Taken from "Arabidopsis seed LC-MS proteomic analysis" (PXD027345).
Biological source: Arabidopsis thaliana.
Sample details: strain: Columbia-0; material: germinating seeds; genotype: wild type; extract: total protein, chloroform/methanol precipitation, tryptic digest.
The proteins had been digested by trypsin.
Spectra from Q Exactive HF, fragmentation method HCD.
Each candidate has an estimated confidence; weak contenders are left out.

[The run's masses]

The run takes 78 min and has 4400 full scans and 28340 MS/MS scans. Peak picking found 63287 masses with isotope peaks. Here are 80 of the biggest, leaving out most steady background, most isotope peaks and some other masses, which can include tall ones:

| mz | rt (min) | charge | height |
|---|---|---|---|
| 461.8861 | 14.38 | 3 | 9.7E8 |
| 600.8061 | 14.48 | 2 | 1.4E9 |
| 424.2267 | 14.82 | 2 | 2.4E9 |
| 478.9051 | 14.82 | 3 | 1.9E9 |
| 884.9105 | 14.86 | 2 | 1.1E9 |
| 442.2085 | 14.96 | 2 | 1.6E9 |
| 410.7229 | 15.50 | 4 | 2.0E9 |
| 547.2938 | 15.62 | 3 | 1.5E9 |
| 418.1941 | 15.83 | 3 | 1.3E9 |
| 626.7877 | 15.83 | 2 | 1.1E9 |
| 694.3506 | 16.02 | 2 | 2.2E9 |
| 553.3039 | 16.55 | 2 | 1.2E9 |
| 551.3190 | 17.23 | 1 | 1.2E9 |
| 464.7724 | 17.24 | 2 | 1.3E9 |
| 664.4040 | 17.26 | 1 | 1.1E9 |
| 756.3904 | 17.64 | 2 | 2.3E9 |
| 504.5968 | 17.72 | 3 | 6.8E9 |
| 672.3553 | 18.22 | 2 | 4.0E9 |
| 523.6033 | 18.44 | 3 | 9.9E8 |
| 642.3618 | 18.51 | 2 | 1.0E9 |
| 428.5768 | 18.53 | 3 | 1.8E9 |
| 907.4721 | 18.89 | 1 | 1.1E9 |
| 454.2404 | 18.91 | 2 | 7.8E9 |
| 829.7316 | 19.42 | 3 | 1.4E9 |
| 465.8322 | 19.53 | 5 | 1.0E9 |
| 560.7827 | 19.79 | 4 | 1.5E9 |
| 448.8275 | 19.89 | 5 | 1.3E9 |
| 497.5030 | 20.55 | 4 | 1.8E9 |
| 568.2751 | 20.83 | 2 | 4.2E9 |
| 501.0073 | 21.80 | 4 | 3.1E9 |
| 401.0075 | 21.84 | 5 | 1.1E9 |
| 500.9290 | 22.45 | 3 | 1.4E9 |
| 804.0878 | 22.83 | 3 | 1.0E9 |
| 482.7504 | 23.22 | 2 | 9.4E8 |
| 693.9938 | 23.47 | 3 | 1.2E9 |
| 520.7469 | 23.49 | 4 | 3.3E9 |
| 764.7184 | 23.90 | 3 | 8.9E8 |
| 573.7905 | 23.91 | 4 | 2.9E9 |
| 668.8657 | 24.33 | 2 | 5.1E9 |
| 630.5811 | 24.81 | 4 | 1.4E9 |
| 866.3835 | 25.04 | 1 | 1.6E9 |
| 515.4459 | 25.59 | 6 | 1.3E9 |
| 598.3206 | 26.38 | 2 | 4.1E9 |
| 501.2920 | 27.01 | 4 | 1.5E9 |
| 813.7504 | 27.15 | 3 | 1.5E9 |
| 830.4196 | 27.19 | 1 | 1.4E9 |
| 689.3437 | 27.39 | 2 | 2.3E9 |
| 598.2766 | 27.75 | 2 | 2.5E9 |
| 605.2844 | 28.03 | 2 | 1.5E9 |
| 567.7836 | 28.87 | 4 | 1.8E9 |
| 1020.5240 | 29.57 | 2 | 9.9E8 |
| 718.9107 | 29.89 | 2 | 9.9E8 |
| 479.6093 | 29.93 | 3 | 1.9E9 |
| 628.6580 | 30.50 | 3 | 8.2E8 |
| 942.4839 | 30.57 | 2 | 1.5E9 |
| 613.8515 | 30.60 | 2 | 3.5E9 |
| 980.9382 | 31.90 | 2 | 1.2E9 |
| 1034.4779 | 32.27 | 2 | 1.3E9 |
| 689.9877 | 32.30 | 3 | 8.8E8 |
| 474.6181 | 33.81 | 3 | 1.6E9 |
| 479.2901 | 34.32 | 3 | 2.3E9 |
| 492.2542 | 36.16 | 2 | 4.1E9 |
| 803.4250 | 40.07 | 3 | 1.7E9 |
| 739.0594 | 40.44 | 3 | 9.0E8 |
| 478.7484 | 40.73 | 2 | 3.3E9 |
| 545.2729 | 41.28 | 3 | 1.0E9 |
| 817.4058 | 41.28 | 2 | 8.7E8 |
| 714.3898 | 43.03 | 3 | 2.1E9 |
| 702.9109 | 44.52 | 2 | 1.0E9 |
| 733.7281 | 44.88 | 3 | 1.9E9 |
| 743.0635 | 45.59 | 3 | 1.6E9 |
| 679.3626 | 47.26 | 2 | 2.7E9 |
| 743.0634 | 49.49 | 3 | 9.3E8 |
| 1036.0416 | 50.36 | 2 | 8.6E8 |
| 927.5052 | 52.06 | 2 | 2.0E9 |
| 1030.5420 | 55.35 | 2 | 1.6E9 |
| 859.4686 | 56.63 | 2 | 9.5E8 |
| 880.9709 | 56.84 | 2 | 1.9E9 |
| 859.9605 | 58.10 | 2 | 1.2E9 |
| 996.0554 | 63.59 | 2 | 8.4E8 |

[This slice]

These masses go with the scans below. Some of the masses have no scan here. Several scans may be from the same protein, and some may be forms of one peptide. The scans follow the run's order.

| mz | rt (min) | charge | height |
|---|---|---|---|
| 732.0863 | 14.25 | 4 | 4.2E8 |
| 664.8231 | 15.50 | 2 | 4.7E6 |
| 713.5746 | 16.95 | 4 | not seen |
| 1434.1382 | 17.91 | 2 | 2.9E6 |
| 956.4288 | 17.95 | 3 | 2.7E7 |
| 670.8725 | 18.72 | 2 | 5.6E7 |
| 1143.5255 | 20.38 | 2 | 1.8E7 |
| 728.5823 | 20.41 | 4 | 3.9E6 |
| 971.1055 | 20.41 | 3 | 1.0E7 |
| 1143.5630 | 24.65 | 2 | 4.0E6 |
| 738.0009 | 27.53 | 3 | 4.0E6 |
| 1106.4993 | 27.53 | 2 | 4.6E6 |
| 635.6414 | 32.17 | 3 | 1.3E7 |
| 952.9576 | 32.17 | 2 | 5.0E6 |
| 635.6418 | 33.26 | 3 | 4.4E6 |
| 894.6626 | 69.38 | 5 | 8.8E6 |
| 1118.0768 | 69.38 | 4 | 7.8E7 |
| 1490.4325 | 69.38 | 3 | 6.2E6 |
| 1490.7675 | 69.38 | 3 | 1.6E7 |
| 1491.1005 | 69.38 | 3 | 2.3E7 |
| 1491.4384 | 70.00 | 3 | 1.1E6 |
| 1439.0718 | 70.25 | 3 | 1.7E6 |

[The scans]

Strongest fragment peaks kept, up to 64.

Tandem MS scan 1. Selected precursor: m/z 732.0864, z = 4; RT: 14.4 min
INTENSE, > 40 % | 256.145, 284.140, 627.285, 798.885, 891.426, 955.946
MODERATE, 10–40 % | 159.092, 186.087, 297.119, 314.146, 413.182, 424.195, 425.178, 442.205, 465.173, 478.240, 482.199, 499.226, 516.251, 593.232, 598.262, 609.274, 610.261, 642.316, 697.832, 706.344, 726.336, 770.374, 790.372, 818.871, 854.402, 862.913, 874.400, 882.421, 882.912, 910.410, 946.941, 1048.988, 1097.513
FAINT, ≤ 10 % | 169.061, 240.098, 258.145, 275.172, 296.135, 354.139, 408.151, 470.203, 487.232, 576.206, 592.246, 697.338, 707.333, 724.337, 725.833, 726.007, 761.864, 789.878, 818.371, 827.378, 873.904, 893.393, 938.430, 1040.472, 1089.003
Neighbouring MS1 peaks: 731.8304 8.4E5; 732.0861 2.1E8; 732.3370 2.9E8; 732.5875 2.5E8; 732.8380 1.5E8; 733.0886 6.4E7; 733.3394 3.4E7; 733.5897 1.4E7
ID: no reliable match

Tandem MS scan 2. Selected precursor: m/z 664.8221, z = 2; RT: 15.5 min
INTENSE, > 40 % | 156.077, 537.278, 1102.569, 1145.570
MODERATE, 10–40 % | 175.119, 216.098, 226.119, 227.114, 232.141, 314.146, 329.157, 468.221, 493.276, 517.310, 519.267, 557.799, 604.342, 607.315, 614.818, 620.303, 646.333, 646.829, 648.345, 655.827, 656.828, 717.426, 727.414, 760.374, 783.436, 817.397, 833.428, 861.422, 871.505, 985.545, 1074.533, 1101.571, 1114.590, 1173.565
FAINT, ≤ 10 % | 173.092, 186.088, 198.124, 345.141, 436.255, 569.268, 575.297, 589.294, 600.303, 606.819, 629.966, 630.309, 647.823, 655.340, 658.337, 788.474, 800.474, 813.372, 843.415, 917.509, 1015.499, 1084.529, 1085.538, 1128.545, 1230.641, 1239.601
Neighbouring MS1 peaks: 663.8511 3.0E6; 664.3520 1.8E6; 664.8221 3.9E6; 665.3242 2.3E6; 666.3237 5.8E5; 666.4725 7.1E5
ID: RGDVFANTPGSAH
Match probability: 0.99
Source protein: 12S seed storage protein CRC (CRC, Q96318)
Fragment matches: [(156.077, "y1"), (227.114, "y2"), (314.146, "y3"), (468.221, "y5"), (569.268, "y6"), (329.157, "b3"), (575.297, "b5"), (646.333, "b6"), (760.374, "b7"), (861.422, "b8"), (1015.499, "b10"), (1173.565, "b12"), (843.415, "b8-H2O"), (833.428, "a8"), (1145.570, "a12"), (216.098, "GSA internal")]

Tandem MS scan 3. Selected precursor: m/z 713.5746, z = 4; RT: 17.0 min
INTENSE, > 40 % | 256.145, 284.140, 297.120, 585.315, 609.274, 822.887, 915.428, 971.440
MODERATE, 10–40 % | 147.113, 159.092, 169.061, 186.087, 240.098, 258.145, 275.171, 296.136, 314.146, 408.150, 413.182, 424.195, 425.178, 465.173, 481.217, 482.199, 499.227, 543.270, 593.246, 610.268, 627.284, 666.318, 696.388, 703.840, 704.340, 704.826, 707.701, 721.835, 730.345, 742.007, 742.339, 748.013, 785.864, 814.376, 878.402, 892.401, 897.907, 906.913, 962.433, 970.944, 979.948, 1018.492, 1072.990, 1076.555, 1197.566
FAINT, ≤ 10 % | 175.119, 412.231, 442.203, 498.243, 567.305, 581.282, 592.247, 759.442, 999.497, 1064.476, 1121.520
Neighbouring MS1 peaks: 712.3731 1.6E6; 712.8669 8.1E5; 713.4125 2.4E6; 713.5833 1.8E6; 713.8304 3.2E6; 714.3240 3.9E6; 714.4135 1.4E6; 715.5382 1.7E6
ID: (pyro)-QGQQGQPWEGQGQQGQQGFRDMHQK
Match probability: 0.99
Source protein: 12S seed storage protein CRC (CRC, Q96318)
Fragment matches: [(147.113, "y1"), (275.171, "y2"), (412.231, "y3"), (543.270, "y4"), (1018.492, "y8"), (666.318, "y11++"), (730.345, "y12++"), (822.887, "y14++"), (915.428, "y16++"), (979.948, "y17++"), (1072.990, "y18++"), (1121.520, "y19++"), (748.013, "y19+++"), (169.061, "b2"), (297.120, "b3"), (425.178, "b4"), (482.199, "b5"), (258.145, "y2-NH3"), (721.835, "y12-NH3++"), (785.864, "y13-NH3++"), (814.376, "y14-NH3++"), (878.402, "y15-NH3++"), (906.913, "y16-NH3++"), (970.944, "y17-H2O++"), (971.440, "y17-NH3++"), (1064.476, "y18-NH3++"), (408.150, "b4-NH3"), (465.173, "b5-NH3"), (592.247, "b6-H2O"), (186.087, "GQ internal"), (256.145, "PW-CO internal"), (284.140, "PW internal"), (314.146, "GQQ internal"), (413.182, "PWE internal"), (442.203, "QQGQ internal"), (159.092, "Imm-W")]

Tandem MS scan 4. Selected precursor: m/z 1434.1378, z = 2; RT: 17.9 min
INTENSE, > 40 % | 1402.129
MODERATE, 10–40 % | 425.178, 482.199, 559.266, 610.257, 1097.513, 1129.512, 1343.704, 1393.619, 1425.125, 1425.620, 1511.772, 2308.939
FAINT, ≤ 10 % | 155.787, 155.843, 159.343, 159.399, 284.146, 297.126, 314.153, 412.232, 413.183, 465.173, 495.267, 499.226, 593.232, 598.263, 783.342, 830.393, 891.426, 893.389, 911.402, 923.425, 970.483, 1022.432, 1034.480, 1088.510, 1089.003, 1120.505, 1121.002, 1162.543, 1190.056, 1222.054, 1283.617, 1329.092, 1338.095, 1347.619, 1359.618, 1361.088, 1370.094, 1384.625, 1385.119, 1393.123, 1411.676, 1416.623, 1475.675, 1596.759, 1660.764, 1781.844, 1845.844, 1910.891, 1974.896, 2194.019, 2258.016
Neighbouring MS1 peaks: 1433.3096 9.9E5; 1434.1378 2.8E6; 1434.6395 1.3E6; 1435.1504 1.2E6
Against scan 3, this peptide measures about 15.99 Da heavier. Shared peaks include scan 3's b4, b5 and y3. Shifted by that mass, divided by the ion's charge: scan 3's y4 to 559.266, y8 to 1034.480, y16++ to 923.425, y19++ to 1129.512.
ID: (pyro)-QGQQGQPWEGQGQQGQQGFRDM(ox)HQK
Match probability: 0.99
Source protein: 12S seed storage protein CRC (CRC, Q96318)
Fragment matches: [(412.232, "y3"), (559.266, "y4"), (830.393, "y6"), (1034.480, "y8"), (1162.543, "y9"), (1347.619, "y11"), (1475.675, "y12"), (1660.764, "y14"), (1845.844, "y16"), (923.425, "y16++"), (1974.896, "y17"), (2258.016, "y19"), (1129.512, "y19++"), (1222.054, "y21++"), (425.178, "b4"), (482.199, "b5"), (610.257, "b6"), (893.389, "b8"), (1022.432, "b9"), (1361.088, "b24++"), (495.267, "y4-CH4SO"), (970.483, "y8-CH4SO"), (1283.617, "y11-CH4SO"), (1411.676, "y12-CH4SO"), (1596.759, "y14-CH4SO"), (1781.844, "y16-CH4SO"), (891.426, "y16-CH4SO++"), (1910.891, "y17-CH4SO"), (2194.019, "y19-CH4SO"), (1097.513, "y19-CH4SO++"), (1120.505, "y19-H2O++"), (1121.002, "y19-NH3++"), (1190.056, "y21-CH4SO++"), (465.173, "b5-NH3"), (593.232, "b6-NH3"), (1402.129, "parent-CH4SO++"), (1425.125, "parent-H2O++"), (1425.620, "parent-NH3++"), (413.183, "PWE internal"), (598.263, "PWEGQ internal")]

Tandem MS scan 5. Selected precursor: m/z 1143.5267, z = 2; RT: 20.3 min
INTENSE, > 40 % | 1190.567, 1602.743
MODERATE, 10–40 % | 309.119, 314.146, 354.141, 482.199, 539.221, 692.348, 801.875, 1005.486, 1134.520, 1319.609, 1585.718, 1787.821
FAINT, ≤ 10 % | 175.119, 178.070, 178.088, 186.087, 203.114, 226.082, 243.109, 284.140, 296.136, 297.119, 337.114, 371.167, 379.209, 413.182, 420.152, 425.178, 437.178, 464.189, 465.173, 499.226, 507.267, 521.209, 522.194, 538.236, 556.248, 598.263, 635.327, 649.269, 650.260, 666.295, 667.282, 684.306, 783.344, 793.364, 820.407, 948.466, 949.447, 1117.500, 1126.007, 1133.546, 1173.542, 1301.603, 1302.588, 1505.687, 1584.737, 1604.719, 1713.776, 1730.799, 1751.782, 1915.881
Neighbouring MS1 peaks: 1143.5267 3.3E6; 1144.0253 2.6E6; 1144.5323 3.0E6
ID: (cam)-QGQQGQPWEGQGQQGQQGFR
Match probability: 0.35
Alternative assignments: something unlisted [0.65]
Source protein: 12S seed storage protein CRC (CRC, Q96318), if the peptide is right
Fragment matches: [(175.119, "y1"), (379.209, "y3"), (507.267, "y4"), (635.327, "y5"), (692.348, "y6"), (820.407, "y7"), (948.466, "y8"), (1005.486, "y9"), (1133.546, "y10"), (1190.567, "y11"), (1319.609, "y12"), (1505.687, "y13"), (1602.743, "y14"), (801.875, "y14++"), (1730.799, "y15"), (1787.821, "y16"), (1915.881, "y17"), (186.087, "b1"), (243.109, "b2"), (371.167, "b3"), (499.226, "b4"), (556.248, "b5"), (684.306, "b6"), (1173.542, "y11-NH3"), (1301.603, "y12-H2O"), (1302.588, "y12-NH3"), (1584.737, "y14-H2O"), (1585.718, "y14-NH3"), (793.364, "y14-NH3++"), (1713.776, "y15-NH3"), (949.447, "y17-H2O++"), (226.082, "b2-NH3"), (354.141, "b3-NH3"), (482.199, "b4-NH3"), (538.236, "b5-H2O"), (539.221, "b5-NH3"), (666.295, "b6-H2O"), (667.282, "b6-NH3"), (1134.520, "parent-H2O++"), (284.140, "PW internal"), (314.146, "GQQ internal"), (413.182, "PWE internal"), (598.263, "PWEGQ internal")]

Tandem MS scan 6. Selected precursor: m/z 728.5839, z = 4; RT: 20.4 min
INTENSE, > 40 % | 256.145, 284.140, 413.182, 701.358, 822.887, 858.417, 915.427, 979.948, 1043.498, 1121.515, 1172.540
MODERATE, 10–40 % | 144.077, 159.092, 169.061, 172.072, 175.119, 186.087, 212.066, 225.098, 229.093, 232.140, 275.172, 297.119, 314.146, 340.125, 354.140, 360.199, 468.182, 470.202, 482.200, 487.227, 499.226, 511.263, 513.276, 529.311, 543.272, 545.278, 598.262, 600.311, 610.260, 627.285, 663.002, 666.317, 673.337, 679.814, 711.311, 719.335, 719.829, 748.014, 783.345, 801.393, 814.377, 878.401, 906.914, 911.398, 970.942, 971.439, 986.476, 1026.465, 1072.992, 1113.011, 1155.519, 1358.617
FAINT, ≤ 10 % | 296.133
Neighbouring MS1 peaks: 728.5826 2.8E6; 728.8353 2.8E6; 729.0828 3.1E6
ID: none found

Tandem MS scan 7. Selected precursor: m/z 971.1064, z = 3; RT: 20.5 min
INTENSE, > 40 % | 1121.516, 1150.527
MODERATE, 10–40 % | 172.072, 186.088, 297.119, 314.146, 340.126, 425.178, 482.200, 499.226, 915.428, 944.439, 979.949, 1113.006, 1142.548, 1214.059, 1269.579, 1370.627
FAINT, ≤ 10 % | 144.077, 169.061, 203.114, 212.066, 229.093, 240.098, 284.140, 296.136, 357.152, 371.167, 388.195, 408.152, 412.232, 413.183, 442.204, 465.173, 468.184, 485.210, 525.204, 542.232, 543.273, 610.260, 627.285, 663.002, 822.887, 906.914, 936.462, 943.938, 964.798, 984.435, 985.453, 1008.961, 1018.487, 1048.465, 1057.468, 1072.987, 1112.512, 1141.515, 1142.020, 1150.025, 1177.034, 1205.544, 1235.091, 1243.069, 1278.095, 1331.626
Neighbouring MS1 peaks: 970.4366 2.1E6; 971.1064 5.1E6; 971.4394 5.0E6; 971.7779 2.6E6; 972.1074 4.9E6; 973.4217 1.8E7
Relative to scan 3, this peptide measures about 60.03 Da heavier. The peaks in common include scan 3's y3, y4, y8, y14++, y16++, y17++, y18++ and y19++. Shifted by that mass: scan 3's b2 to 229.093, b3 to 357.152, b4 to 485.210, b5 to 542.232.
ID: (carb)-QGQQGQPWEGQGQQGQQGFRDMHQK
Match probability: 0.80
Alternative assignments: something unlisted [0.20]
Source protein: 12S seed storage protein CRC (CRC, Q96318), if the peptide is right
Fragment matches: [(412.232, "y3"), (543.273, "y4"), (1018.487, "y8"), (1331.626, "y11"), (822.887, "y14++"), (915.428, "y16++"), (979.949, "y17++"), (1072.987, "y18++"), (1121.516, "y19++"), (1214.059, "y21++"), (1278.095, "y22++"), (1370.627, "y24++"), (172.072, "b1"), (229.093, "b2"), (357.152, "b3"), (485.210, "b4"), (542.232, "b5"), (944.439, "y7-NH3"), (906.914, "y16-NH3++"), (1112.512, "y19-H2O++"), (1113.006, "y19-NH3++"), (1177.034, "y20-NH3++"), (1205.544, "y21-NH3++"), (1269.579, "y22-NH3++"), (212.066, "b2-NH3"), (340.126, "b3-NH3"), (468.184, "b4-NH3"), (525.204, "b5-NH3"), (144.077, "a1"), (186.088, "GQ internal"), (284.140, "PW internal"), (314.146, "GQQ internal"), (371.167, "GQQG internal"), (413.183, "PWE internal"), (442.204, "QQGQ internal")]

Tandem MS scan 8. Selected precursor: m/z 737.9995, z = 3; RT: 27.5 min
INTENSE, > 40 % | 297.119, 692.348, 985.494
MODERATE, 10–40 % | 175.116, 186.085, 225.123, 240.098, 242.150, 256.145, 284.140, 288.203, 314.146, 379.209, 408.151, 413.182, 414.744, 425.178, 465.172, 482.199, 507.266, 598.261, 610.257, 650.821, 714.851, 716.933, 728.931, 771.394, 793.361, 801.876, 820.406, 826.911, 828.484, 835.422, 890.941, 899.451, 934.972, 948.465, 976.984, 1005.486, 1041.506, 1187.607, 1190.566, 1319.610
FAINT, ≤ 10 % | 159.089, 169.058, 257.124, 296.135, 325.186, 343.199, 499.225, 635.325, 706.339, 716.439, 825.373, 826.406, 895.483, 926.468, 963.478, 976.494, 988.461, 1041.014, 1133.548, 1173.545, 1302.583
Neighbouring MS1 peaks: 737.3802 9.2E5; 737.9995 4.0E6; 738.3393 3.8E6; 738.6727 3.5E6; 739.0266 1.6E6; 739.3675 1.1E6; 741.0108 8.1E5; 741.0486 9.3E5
Against scan 3, the neutral mass is about 639.29 Da lighter. Shared peaks include that scan's b2, b3, b4 and b5. Shifted by that mass, divided by the ion's charge: scan 3's y8 to 379.209 (y3 here), y19++ to 801.876 (y14++ here).
ID: (pyro)-QGQQGQPWEGQGQQGQQGFR
Match probability: 0.90
Source protein: 12S seed storage protein CRC (CRC, Q96318)
Fragment matches: [(175.116, "y1"), (379.209, "y3"), (507.266, "y4"), (635.325, "y5"), (692.348, "y6"), (820.406, "y7"), (948.465, "y8"), (1005.486, "y9"), (1133.548, "y10"), (1190.566, "y11"), (1319.610, "y12"), (801.876, "y14++"), (169.058, "b2"), (297.119, "b3"), (425.178, "b4"), (482.199, "b5"), (610.257, "b6"), (988.461, "y9-NH3"), (1173.545, "y11-NH3"), (1302.583, "y12-NH3"), (793.361, "y14-NH3++"), (408.151, "b4-NH3"), (465.172, "b5-NH3"), (256.145, "PW-CO internal"), (257.124, "QQ internal"), (284.140, "PW internal"), (314.146, "GQQ internal"), (413.182, "PWE internal"), (598.261, "PWEGQ internal"), (159.089, "Imm-W")]

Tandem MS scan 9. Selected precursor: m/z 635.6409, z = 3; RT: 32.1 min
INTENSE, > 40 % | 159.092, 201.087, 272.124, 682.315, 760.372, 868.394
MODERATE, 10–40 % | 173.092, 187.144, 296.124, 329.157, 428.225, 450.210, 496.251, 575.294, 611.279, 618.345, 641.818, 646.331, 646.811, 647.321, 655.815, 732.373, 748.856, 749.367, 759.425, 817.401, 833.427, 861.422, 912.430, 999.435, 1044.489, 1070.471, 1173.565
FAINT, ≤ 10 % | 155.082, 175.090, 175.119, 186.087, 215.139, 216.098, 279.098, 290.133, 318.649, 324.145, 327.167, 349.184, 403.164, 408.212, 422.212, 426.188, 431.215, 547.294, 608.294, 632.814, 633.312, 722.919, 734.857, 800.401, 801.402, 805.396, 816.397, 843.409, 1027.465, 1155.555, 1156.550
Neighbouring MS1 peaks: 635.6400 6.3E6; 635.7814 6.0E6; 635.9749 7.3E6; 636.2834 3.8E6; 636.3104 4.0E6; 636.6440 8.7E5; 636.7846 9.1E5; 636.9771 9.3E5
Relative to scan 2, the neutral mass is about 576.27 Da heavier. Recurring here: that scan's b3, b5, b6, b7, b8 and b12. Moved by the same mass: that scan's y5 to 1044.489 (y9 here).
ID: RGDVFANTPGSAHWIYN
Match probability: 0.99
Source protein: 12S seed storage protein CRC (CRC, Q96318)
Fragment matches: [(296.124, "y2"), (1044.489, "y9"), (329.157, "b3"), (428.225, "b4"), (575.294, "b5"), (646.331, "b6"), (760.372, "b7"), (861.422, "b8"), (431.215, "b8++"), (1173.565, "b12"), (655.815, "b13++"), (748.856, "b14++"), (805.396, "b15++"), (279.098, "y2-NH3"), (1027.465, "y9-NH3"), (843.409, "b8-H2O"), (422.212, "b8-H2O++"), (1155.555, "b12-H2O"), (646.811, "b13-H2O++"), (833.427, "a8"), (216.098, "GSA internal"), (272.124, "GDV internal"), (450.210, "PGSAH internal"), (159.092, "Imm-W"), (1156.550, "b12-H2O iso1")]

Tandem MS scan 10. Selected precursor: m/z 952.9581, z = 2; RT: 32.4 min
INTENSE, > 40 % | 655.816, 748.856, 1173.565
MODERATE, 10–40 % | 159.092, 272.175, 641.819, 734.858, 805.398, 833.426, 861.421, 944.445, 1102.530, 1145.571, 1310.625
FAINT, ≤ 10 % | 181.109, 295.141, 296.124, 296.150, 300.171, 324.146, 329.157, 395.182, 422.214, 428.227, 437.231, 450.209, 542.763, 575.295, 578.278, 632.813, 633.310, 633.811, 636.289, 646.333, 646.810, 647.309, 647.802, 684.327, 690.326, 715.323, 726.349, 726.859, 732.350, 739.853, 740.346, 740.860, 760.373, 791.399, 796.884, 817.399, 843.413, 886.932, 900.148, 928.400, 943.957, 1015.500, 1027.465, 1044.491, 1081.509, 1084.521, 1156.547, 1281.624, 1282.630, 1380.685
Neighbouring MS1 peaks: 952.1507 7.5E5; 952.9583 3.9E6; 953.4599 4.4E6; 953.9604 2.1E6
The same neutral mass as scan 9, at another charge and at about the same time. The peaks in common include scan 9's b7, b8, b12, b13++, b14++, b15++, y2 and y9.
ID: RGDVFANTPGSAHWIYN
Match probability: 0.99
Source protein: 12S seed storage protein CRC (CRC, Q96318)
Fragment matches: [(296.124, "y2"), (732.350, "y5"), (1044.491, "y9"), (329.157, "b3"), (428.227, "b4"), (575.295, "b5"), (646.333, "b6"), (760.373, "b7"), (861.421, "b8"), (1015.500, "b10"), (1102.530, "b11"), (1173.565, "b12"), (1310.625, "b13"), (655.816, "b13++"), (748.856, "b14++"), (805.398, "b15++"), (886.932, "b16++"), (715.323, "y5-NH3"), (1027.465, "y9-NH3"), (843.413, "b8-H2O"), (422.214, "b8-H2O++"), (1084.521, "b11-H2O"), (542.763, "b11-H2O++"), (1156.547, "b12-NH3"), (578.278, "b12-H2O++"), (646.810, "b13-H2O++"), (647.309, "b13-NH3++"), (739.853, "b14-H2O++"), (740.346, "b14-NH3++"), (796.884, "b15-NH3++"), (833.426, "a8"), (1145.571, "a12"), (1282.630, "a13"), (943.957, "parent-H2O++"), (944.445, "parent-NH3++"), (272.175, "WI-CO internal"), (296.150, "HW-CO internal"), (300.171, "WI internal"), (324.146, "HW internal"), (395.182, "AHW internal"), (437.231, "HWI internal"), (450.209, "PGSAH internal"), (636.289, "PGSAHW internal"), (159.092, "Imm-W")]

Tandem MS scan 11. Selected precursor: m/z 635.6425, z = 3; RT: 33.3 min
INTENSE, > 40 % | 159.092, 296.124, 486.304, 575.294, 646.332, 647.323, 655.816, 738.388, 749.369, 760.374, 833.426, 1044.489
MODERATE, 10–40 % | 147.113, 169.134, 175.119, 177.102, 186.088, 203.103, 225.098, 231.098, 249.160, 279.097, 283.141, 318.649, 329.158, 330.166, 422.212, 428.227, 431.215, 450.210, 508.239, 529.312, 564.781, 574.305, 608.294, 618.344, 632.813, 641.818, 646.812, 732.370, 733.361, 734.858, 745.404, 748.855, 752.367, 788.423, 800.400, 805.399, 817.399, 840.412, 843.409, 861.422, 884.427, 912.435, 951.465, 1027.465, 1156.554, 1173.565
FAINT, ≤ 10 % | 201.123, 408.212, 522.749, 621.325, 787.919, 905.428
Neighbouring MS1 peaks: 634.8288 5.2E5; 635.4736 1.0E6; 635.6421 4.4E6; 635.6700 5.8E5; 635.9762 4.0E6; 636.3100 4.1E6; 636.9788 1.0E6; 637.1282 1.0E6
Same neutral mass as scan 10, at another charge. The peaks in common include scan 10's b7, b8, b12, b13++, b14++, b15++, y2 and y9.
ID: RGDVFANTPGSAHWIYN
Match probability: 0.99
Source protein: 12S seed storage protein CRC (CRC, Q96318)
Fragment matches: [(296.124, "y2"), (1044.489, "y9"), (522.749, "y9++"), (329.158, "b3"), (428.227, "b4"), (575.294, "b5"), (646.332, "b6"), (760.374, "b7"), (861.422, "b8"), (431.215, "b8++"), (1173.565, "b12"), (655.816, "b13++"), (748.855, "b14++"), (805.399, "b15++"), (279.097, "y2-NH3"), (1027.465, "y9-NH3"), (843.409, "b8-H2O"), (422.212, "b8-H2O++"), (646.812, "b13-H2O++"), (833.426, "a8"), (186.088, "AN internal"), (450.210, "PGSAH internal"), (159.092, "Imm-W")]

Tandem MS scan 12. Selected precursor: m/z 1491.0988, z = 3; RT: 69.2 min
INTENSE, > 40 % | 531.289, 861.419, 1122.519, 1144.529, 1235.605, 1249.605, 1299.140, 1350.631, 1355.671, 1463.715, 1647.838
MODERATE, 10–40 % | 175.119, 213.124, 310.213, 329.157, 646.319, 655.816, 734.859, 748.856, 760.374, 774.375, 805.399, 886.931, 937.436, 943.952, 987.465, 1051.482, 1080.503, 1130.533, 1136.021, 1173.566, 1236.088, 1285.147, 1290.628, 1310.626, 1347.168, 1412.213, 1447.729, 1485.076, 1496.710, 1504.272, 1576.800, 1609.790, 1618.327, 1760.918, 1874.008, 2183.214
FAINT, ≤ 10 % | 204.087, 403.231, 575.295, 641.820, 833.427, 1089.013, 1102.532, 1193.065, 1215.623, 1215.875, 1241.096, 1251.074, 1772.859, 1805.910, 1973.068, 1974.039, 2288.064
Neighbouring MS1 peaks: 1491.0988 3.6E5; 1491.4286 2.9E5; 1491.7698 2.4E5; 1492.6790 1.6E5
ID: RGDVFANTPGSAHWIYNSGEQPLVIIALLDIANYQNQ(deam)LDR picked at isotope +1
Match probability: 0.90
Source protein: 12S seed storage protein CRC (CRC, Q96318)
Fragment matches: [(175.119, "y1"), (403.231, "y3"), (774.375, "y6"), (937.436, "y7"), (1051.482, "y8"), (1122.519, "y9"), (1235.605, "y10"), (1350.631, "y11"), (1463.715, "y12"), (1576.800, "y13"), (1647.838, "y14"), (1760.918, "y15"), (1874.008, "y16"), (1973.068, "y17"), (2183.214, "y19"), (329.157, "b3"), (575.295, "b5"), (760.374, "b7"), (861.419, "b8"), (1102.532, "b11"), (1173.566, "b12"), (1310.626, "b13"), (655.816, "b13++"), (1496.710, "b14"), (748.856, "b14++"), (1609.790, "b15"), (805.399, "b15++"), (1772.859, "b16"), (886.931, "b16++"), (943.952, "b17++"), (987.465, "b18++"), (1080.503, "b20++"), (2288.064, "b21"), (1144.529, "b21++"), (1193.065, "b22++"), (1249.605, "b23++"), (1299.140, "b24++"), (1355.671, "b25++"), (1412.213, "b26++"), (1447.729, "b27++"), (1504.272, "b28++"), (1618.327, "b30++"), (1136.021, "b21-NH3++"), (1241.096, "b23-NH3++"), (1290.628, "b24-NH3++"), (1347.168, "b25-NH3++"), (833.427, "a8"), (1485.076, "parent-NH3+++"), (310.213, "PLV internal")]

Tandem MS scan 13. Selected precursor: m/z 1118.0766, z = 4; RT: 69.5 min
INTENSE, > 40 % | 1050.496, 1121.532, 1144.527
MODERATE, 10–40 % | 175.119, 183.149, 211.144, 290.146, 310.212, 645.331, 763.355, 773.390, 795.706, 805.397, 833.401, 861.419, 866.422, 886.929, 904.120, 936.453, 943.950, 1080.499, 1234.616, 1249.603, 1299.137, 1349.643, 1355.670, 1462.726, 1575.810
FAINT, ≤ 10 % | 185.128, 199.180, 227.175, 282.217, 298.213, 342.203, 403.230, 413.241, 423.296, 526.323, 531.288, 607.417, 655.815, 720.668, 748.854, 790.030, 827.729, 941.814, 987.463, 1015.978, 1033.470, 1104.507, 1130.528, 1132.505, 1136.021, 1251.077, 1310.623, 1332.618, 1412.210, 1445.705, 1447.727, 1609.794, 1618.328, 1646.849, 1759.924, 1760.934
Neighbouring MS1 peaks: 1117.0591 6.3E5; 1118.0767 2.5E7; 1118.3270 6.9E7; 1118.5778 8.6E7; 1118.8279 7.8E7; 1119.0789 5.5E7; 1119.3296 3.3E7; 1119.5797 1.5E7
Against scan 11, the neutral mass is about 2564.37 Da heavier. Recurring here: scan 11's b8, b13++, b14++ and b15++.
ID: RGDVFANTPGSAHWIYNSGEQPLVIIALLDIANYQNQLDR
Match probability: 0.99
Source protein: 12S seed storage protein CRC (CRC, Q96318)
Fragment matches: [(175.119, "y1"), (290.146, "y2"), (403.230, "y3"), (531.288, "y4"), (645.331, "y5"), (773.390, "y6"), (936.453, "y7"), (1050.496, "y8"), (1121.532, "y9"), (1234.616, "y10"), (1349.643, "y11"), (1462.726, "y12"), (1575.810, "y13"), (1646.849, "y14"), (1759.924, "y15"), (861.419, "b8"), (1310.623, "b13"), (655.815, "b13++"), (748.854, "b14++"), (1609.794, "b15"), (805.397, "b15++"), (886.929, "b16++"), (943.950, "b17++"), (987.463, "b18++"), (1015.978, "b19++"), (1080.499, "b20++"), (720.668, "b20+++"), (1144.527, "b21++"), (763.355, "b21+++"), (795.706, "b22+++"), (1249.603, "b23++"), (833.401, "b23+++"), (1299.137, "b24++"), (866.422, "b24+++"), (1355.670, "b25++"), (904.120, "b25+++"), (1412.210, "b26++"), (941.814, "b26+++"), (1447.727, "b27++"), (1618.328, "b30++"), (1033.470, "y8-NH3"), (1104.507, "y9-NH3"), (1332.618, "y11-NH3"), (1445.705, "y12-NH3"), (1136.021, "b21-NH3++"), (183.149, "PL-CO internal"), (185.128, "IA internal"), (199.180, "II-CO internal"), (211.144, "PL internal"), (227.175, "II internal"), (298.213, "IIA internal"), (310.212, "PLV internal"), (342.203, "LLD internal"), (413.241, "ALLD internal"), (423.296, "PLVI internal"), (607.417, "PLVIIA internal"), (1760.934, "y15 iso1")]

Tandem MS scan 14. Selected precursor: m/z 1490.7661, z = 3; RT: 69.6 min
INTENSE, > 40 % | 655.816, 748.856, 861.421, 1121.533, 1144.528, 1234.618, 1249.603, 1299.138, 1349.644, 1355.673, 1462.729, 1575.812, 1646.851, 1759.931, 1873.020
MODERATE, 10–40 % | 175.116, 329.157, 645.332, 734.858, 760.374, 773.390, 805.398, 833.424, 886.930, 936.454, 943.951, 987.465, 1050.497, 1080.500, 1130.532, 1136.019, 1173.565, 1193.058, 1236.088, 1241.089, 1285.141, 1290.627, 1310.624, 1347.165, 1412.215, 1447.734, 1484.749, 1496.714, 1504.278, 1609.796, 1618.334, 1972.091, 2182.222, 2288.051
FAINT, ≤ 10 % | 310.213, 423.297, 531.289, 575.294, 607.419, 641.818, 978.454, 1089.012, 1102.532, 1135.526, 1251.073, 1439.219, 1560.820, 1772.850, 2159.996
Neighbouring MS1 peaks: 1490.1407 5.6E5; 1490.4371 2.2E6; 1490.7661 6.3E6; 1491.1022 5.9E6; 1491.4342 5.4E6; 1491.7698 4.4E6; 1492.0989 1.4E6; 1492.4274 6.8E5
ID: RGDVFANTPGSAHWIYNSGEQPLVIIALLDIANYQNQLDR picked at isotope +1
Match probability: 0.98
Source protein: 12S seed storage protein CRC (CRC, Q96318)
Fragment matches: [(531.289, "y4"), (645.332, "y5"), (773.390, "y6"), (936.454, "y7"), (1050.497, "y8"), (1121.533, "y9"), (1234.618, "y10"), (1349.644, "y11"), (1462.729, "y12"), (1575.812, "y13"), (1646.851, "y14"), (1759.931, "y15"), (1873.020, "y16"), (1972.091, "y17"), (2182.222, "y19"), (329.157, "b3"), (575.294, "b5"), (760.374, "b7"), (861.421, "b8"), (1102.532, "b11"), (1173.565, "b12"), (1310.624, "b13"), (655.816, "b13++"), (1496.714, "b14"), (748.856, "b14++"), (1609.796, "b15"), (805.398, "b15++"), (1772.850, "b16"), (886.930, "b16++"), (943.951, "b17++"), (987.465, "b18++"), (2159.996, "b20"), (1080.500, "b20++"), (2288.051, "b21"), (1144.528, "b21++"), (1193.058, "b22++"), (1249.603, "b23++"), (1299.138, "b24++"), (1355.673, "b25++"), (1412.215, "b26++"), (1447.734, "b27++"), (1504.278, "b28++"), (1560.820, "b29++"), (1618.334, "b30++"), (978.454, "b18-H2O++"), (1135.526, "b21-H2O++"), (1136.019, "b21-NH3++"), (1241.089, "b23-NH3++"), (1290.627, "b24-NH3++"), (1347.165, "b25-NH3++"), (1439.219, "b27-NH3++"), (833.424, "a8"), (1484.749, "parent-NH3+++"), (310.213, "PLV internal"), (423.297, "PLVI internal"), (607.419, "PLVIIA internal")]

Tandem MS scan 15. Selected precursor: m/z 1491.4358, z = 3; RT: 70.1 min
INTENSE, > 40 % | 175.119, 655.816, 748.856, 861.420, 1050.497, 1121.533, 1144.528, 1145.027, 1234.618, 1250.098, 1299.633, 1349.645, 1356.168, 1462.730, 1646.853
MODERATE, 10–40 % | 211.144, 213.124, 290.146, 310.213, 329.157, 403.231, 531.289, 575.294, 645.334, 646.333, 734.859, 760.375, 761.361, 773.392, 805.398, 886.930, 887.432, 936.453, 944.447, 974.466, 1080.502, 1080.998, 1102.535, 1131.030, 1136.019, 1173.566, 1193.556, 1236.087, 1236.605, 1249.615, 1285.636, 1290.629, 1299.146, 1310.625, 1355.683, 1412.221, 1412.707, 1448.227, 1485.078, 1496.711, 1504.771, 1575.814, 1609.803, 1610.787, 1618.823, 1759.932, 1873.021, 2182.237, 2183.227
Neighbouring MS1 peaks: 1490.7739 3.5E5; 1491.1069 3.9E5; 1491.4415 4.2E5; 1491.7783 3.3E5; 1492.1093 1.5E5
ID: RGDVFANTPGSAHWIYN(deam)SGEQPLVIIALLDIANYQNQLDR picked at isotope +2
Match probability: 0.90
Source protein: 12S seed storage protein CRC (CRC, Q96318)
Fragment matches: [(175.119, "y1"), (290.146, "y2"), (403.231, "y3"), (531.289, "y4"), (645.334, "y5"), (773.392, "y6"), (936.453, "y7"), (1050.497, "y8"), (1121.533, "y9"), (1234.618, "y10"), (1349.645, "y11"), (1462.730, "y12"), (1575.814, "y13"), (1646.853, "y14"), (1759.932, "y15"), (1873.021, "y16"), (2182.237, "y19"), (329.157, "b3"), (575.294, "b5"), (646.333, "b6"), (760.375, "b7"), (861.420, "b8"), (1102.535, "b11"), (1173.566, "b12"), (1310.625, "b13"), (655.816, "b13++"), (1496.711, "b14"), (748.856, "b14++"), (1609.803, "b15"), (805.398, "b15++"), (886.930, "b16++"), (944.447, "b17++"), (1080.998, "b20++"), (1145.027, "b21++"), (1193.556, "b22++"), (1250.098, "b23++"), (1299.633, "b24++"), (1356.168, "b25++"), (1412.707, "b26++"), (1448.227, "b27++"), (1504.771, "b28++"), (1618.823, "b30++"), (1136.019, "b21-H2O++"), (1290.629, "b24-H2O++"), (1485.078, "parent-NH3+++"), (211.144, "PL internal"), (310.213, "PLV internal"), (887.432, "b16++ iso1"), (2183.227, "y19 iso1")]

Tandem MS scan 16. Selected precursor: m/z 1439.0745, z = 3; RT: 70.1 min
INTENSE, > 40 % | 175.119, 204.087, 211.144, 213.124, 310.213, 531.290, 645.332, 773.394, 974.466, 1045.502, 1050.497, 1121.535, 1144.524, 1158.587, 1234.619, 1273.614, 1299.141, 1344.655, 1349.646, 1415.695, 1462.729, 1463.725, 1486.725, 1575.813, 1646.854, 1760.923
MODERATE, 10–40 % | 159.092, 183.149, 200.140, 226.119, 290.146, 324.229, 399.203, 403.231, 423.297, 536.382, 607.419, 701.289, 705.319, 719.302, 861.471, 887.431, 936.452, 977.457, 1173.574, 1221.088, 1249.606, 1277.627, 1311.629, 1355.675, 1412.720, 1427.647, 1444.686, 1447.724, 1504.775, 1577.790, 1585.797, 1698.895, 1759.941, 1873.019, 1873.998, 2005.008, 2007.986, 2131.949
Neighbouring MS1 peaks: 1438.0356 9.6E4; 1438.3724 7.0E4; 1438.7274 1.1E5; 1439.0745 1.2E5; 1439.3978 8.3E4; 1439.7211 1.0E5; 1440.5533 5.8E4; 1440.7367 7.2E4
ID: GDVFANTPGSAHWIYNSGEQPLVIIALLDIANYQNQLDR picked at isotope +2
Match probability: 0.90
Source protein: 12S seed storage protein CRC (CRC, Q96318)
Fragment matches: [(175.119, "y1"), (290.146, "y2"), (403.231, "y3"), (531.290, "y4"), (645.332, "y5"), (773.394, "y6"), (936.452, "y7"), (1050.497, "y8"), (1121.535, "y9"), (1234.619, "y10"), (1349.646, "y11"), (1462.729, "y12"), (1575.813, "y13"), (1646.854, "y14"), (1759.941, "y15"), (1873.019, "y16"), (705.319, "b7"), (2131.949, "b20"), (1221.088, "b23++"), (1277.627, "b24++"), (183.149, "PL-CO internal"), (211.144, "PL internal"), (226.119, "QP internal"), (310.213, "PLV internal"), (423.297, "PLVI internal"), (536.382, "PLVII internal"), (607.419, "PLVIIA internal"), (159.092, "Imm-W"), (1463.725, "y12 iso1")]

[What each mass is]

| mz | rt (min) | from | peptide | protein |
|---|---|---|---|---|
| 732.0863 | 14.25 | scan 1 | no label | - |
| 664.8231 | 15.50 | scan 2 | RGDVFANTPGSAH | CRC |
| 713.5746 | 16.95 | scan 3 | (pyro)-QGQQGQPWEGQGQQGQQGFRDMHQK | CRC |
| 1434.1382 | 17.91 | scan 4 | (pyro)-QGQQGQPWEGQGQQGQQGFRDM(ox)HQK | CRC |
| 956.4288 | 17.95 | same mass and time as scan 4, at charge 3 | (pyro)-QGQQGQPWEGQGQQGQQGFRDM(ox)HQK | CRC |
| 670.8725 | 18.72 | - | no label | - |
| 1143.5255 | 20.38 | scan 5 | (cam)-QGQQGQPWEGQGQQGQQGFR (only a guess) | CRC, if the peptide is right |
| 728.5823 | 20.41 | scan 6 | no label | - |
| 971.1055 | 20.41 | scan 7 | (carb)-QGQQGQPWEGQGQQGQQGFRDMHQK (uncertain) | CRC, if the peptide is right |
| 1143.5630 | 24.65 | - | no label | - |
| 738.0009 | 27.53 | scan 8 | (pyro)-QGQQGQPWEGQGQQGQQGFR | CRC |
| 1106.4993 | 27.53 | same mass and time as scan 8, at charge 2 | (pyro)-QGQQGQPWEGQGQQGQQGFR | CRC |
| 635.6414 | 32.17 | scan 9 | RGDVFANTPGSAHWIYN | CRC |
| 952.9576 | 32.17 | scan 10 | RGDVFANTPGSAHWIYN | CRC |
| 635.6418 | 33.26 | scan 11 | RGDVFANTPGSAHWIYN | CRC |
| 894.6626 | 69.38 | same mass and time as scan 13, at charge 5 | RGDVFANTPGSAHWIYNSGEQPLVIIALLDIANYQNQLDR | CRC |
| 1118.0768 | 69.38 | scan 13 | RGDVFANTPGSAHWIYNSGEQPLVIIALLDIANYQNQLDR | CRC |
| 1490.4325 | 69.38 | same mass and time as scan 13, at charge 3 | RGDVFANTPGSAHWIYNSGEQPLVIIALLDIANYQNQLDR | CRC |
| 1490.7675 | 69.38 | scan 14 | RGDVFANTPGSAHWIYNSGEQPLVIIALLDIANYQNQLDR picked at isotope +1 | CRC |
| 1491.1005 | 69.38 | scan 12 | RGDVFANTPGSAHWIYNSGEQPLVIIALLDIANYQNQ(deam)LDR picked at isotope +1 | CRC |
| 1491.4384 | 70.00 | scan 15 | RGDVFANTPGSAHWIYN(deam)SGEQPLVIIALLDIANYQNQLDR picked at isotope +2 | CRC |
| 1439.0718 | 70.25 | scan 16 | GDVFANTPGSAHWIYNSGEQPLVIIALLDIANYQNQLDR picked at isotope +2 | CRC |

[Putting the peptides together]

- Scans 2, 3, 4, 8, 9, 10, 11, 12, 13, 14, 15 and 16: 6 peptides of 12S seed storage protein CRC (CRC, Q96318). These scans cover residues 171-195 and 201-240 of its 524 residues. Scans 5 and 7 may belong here too.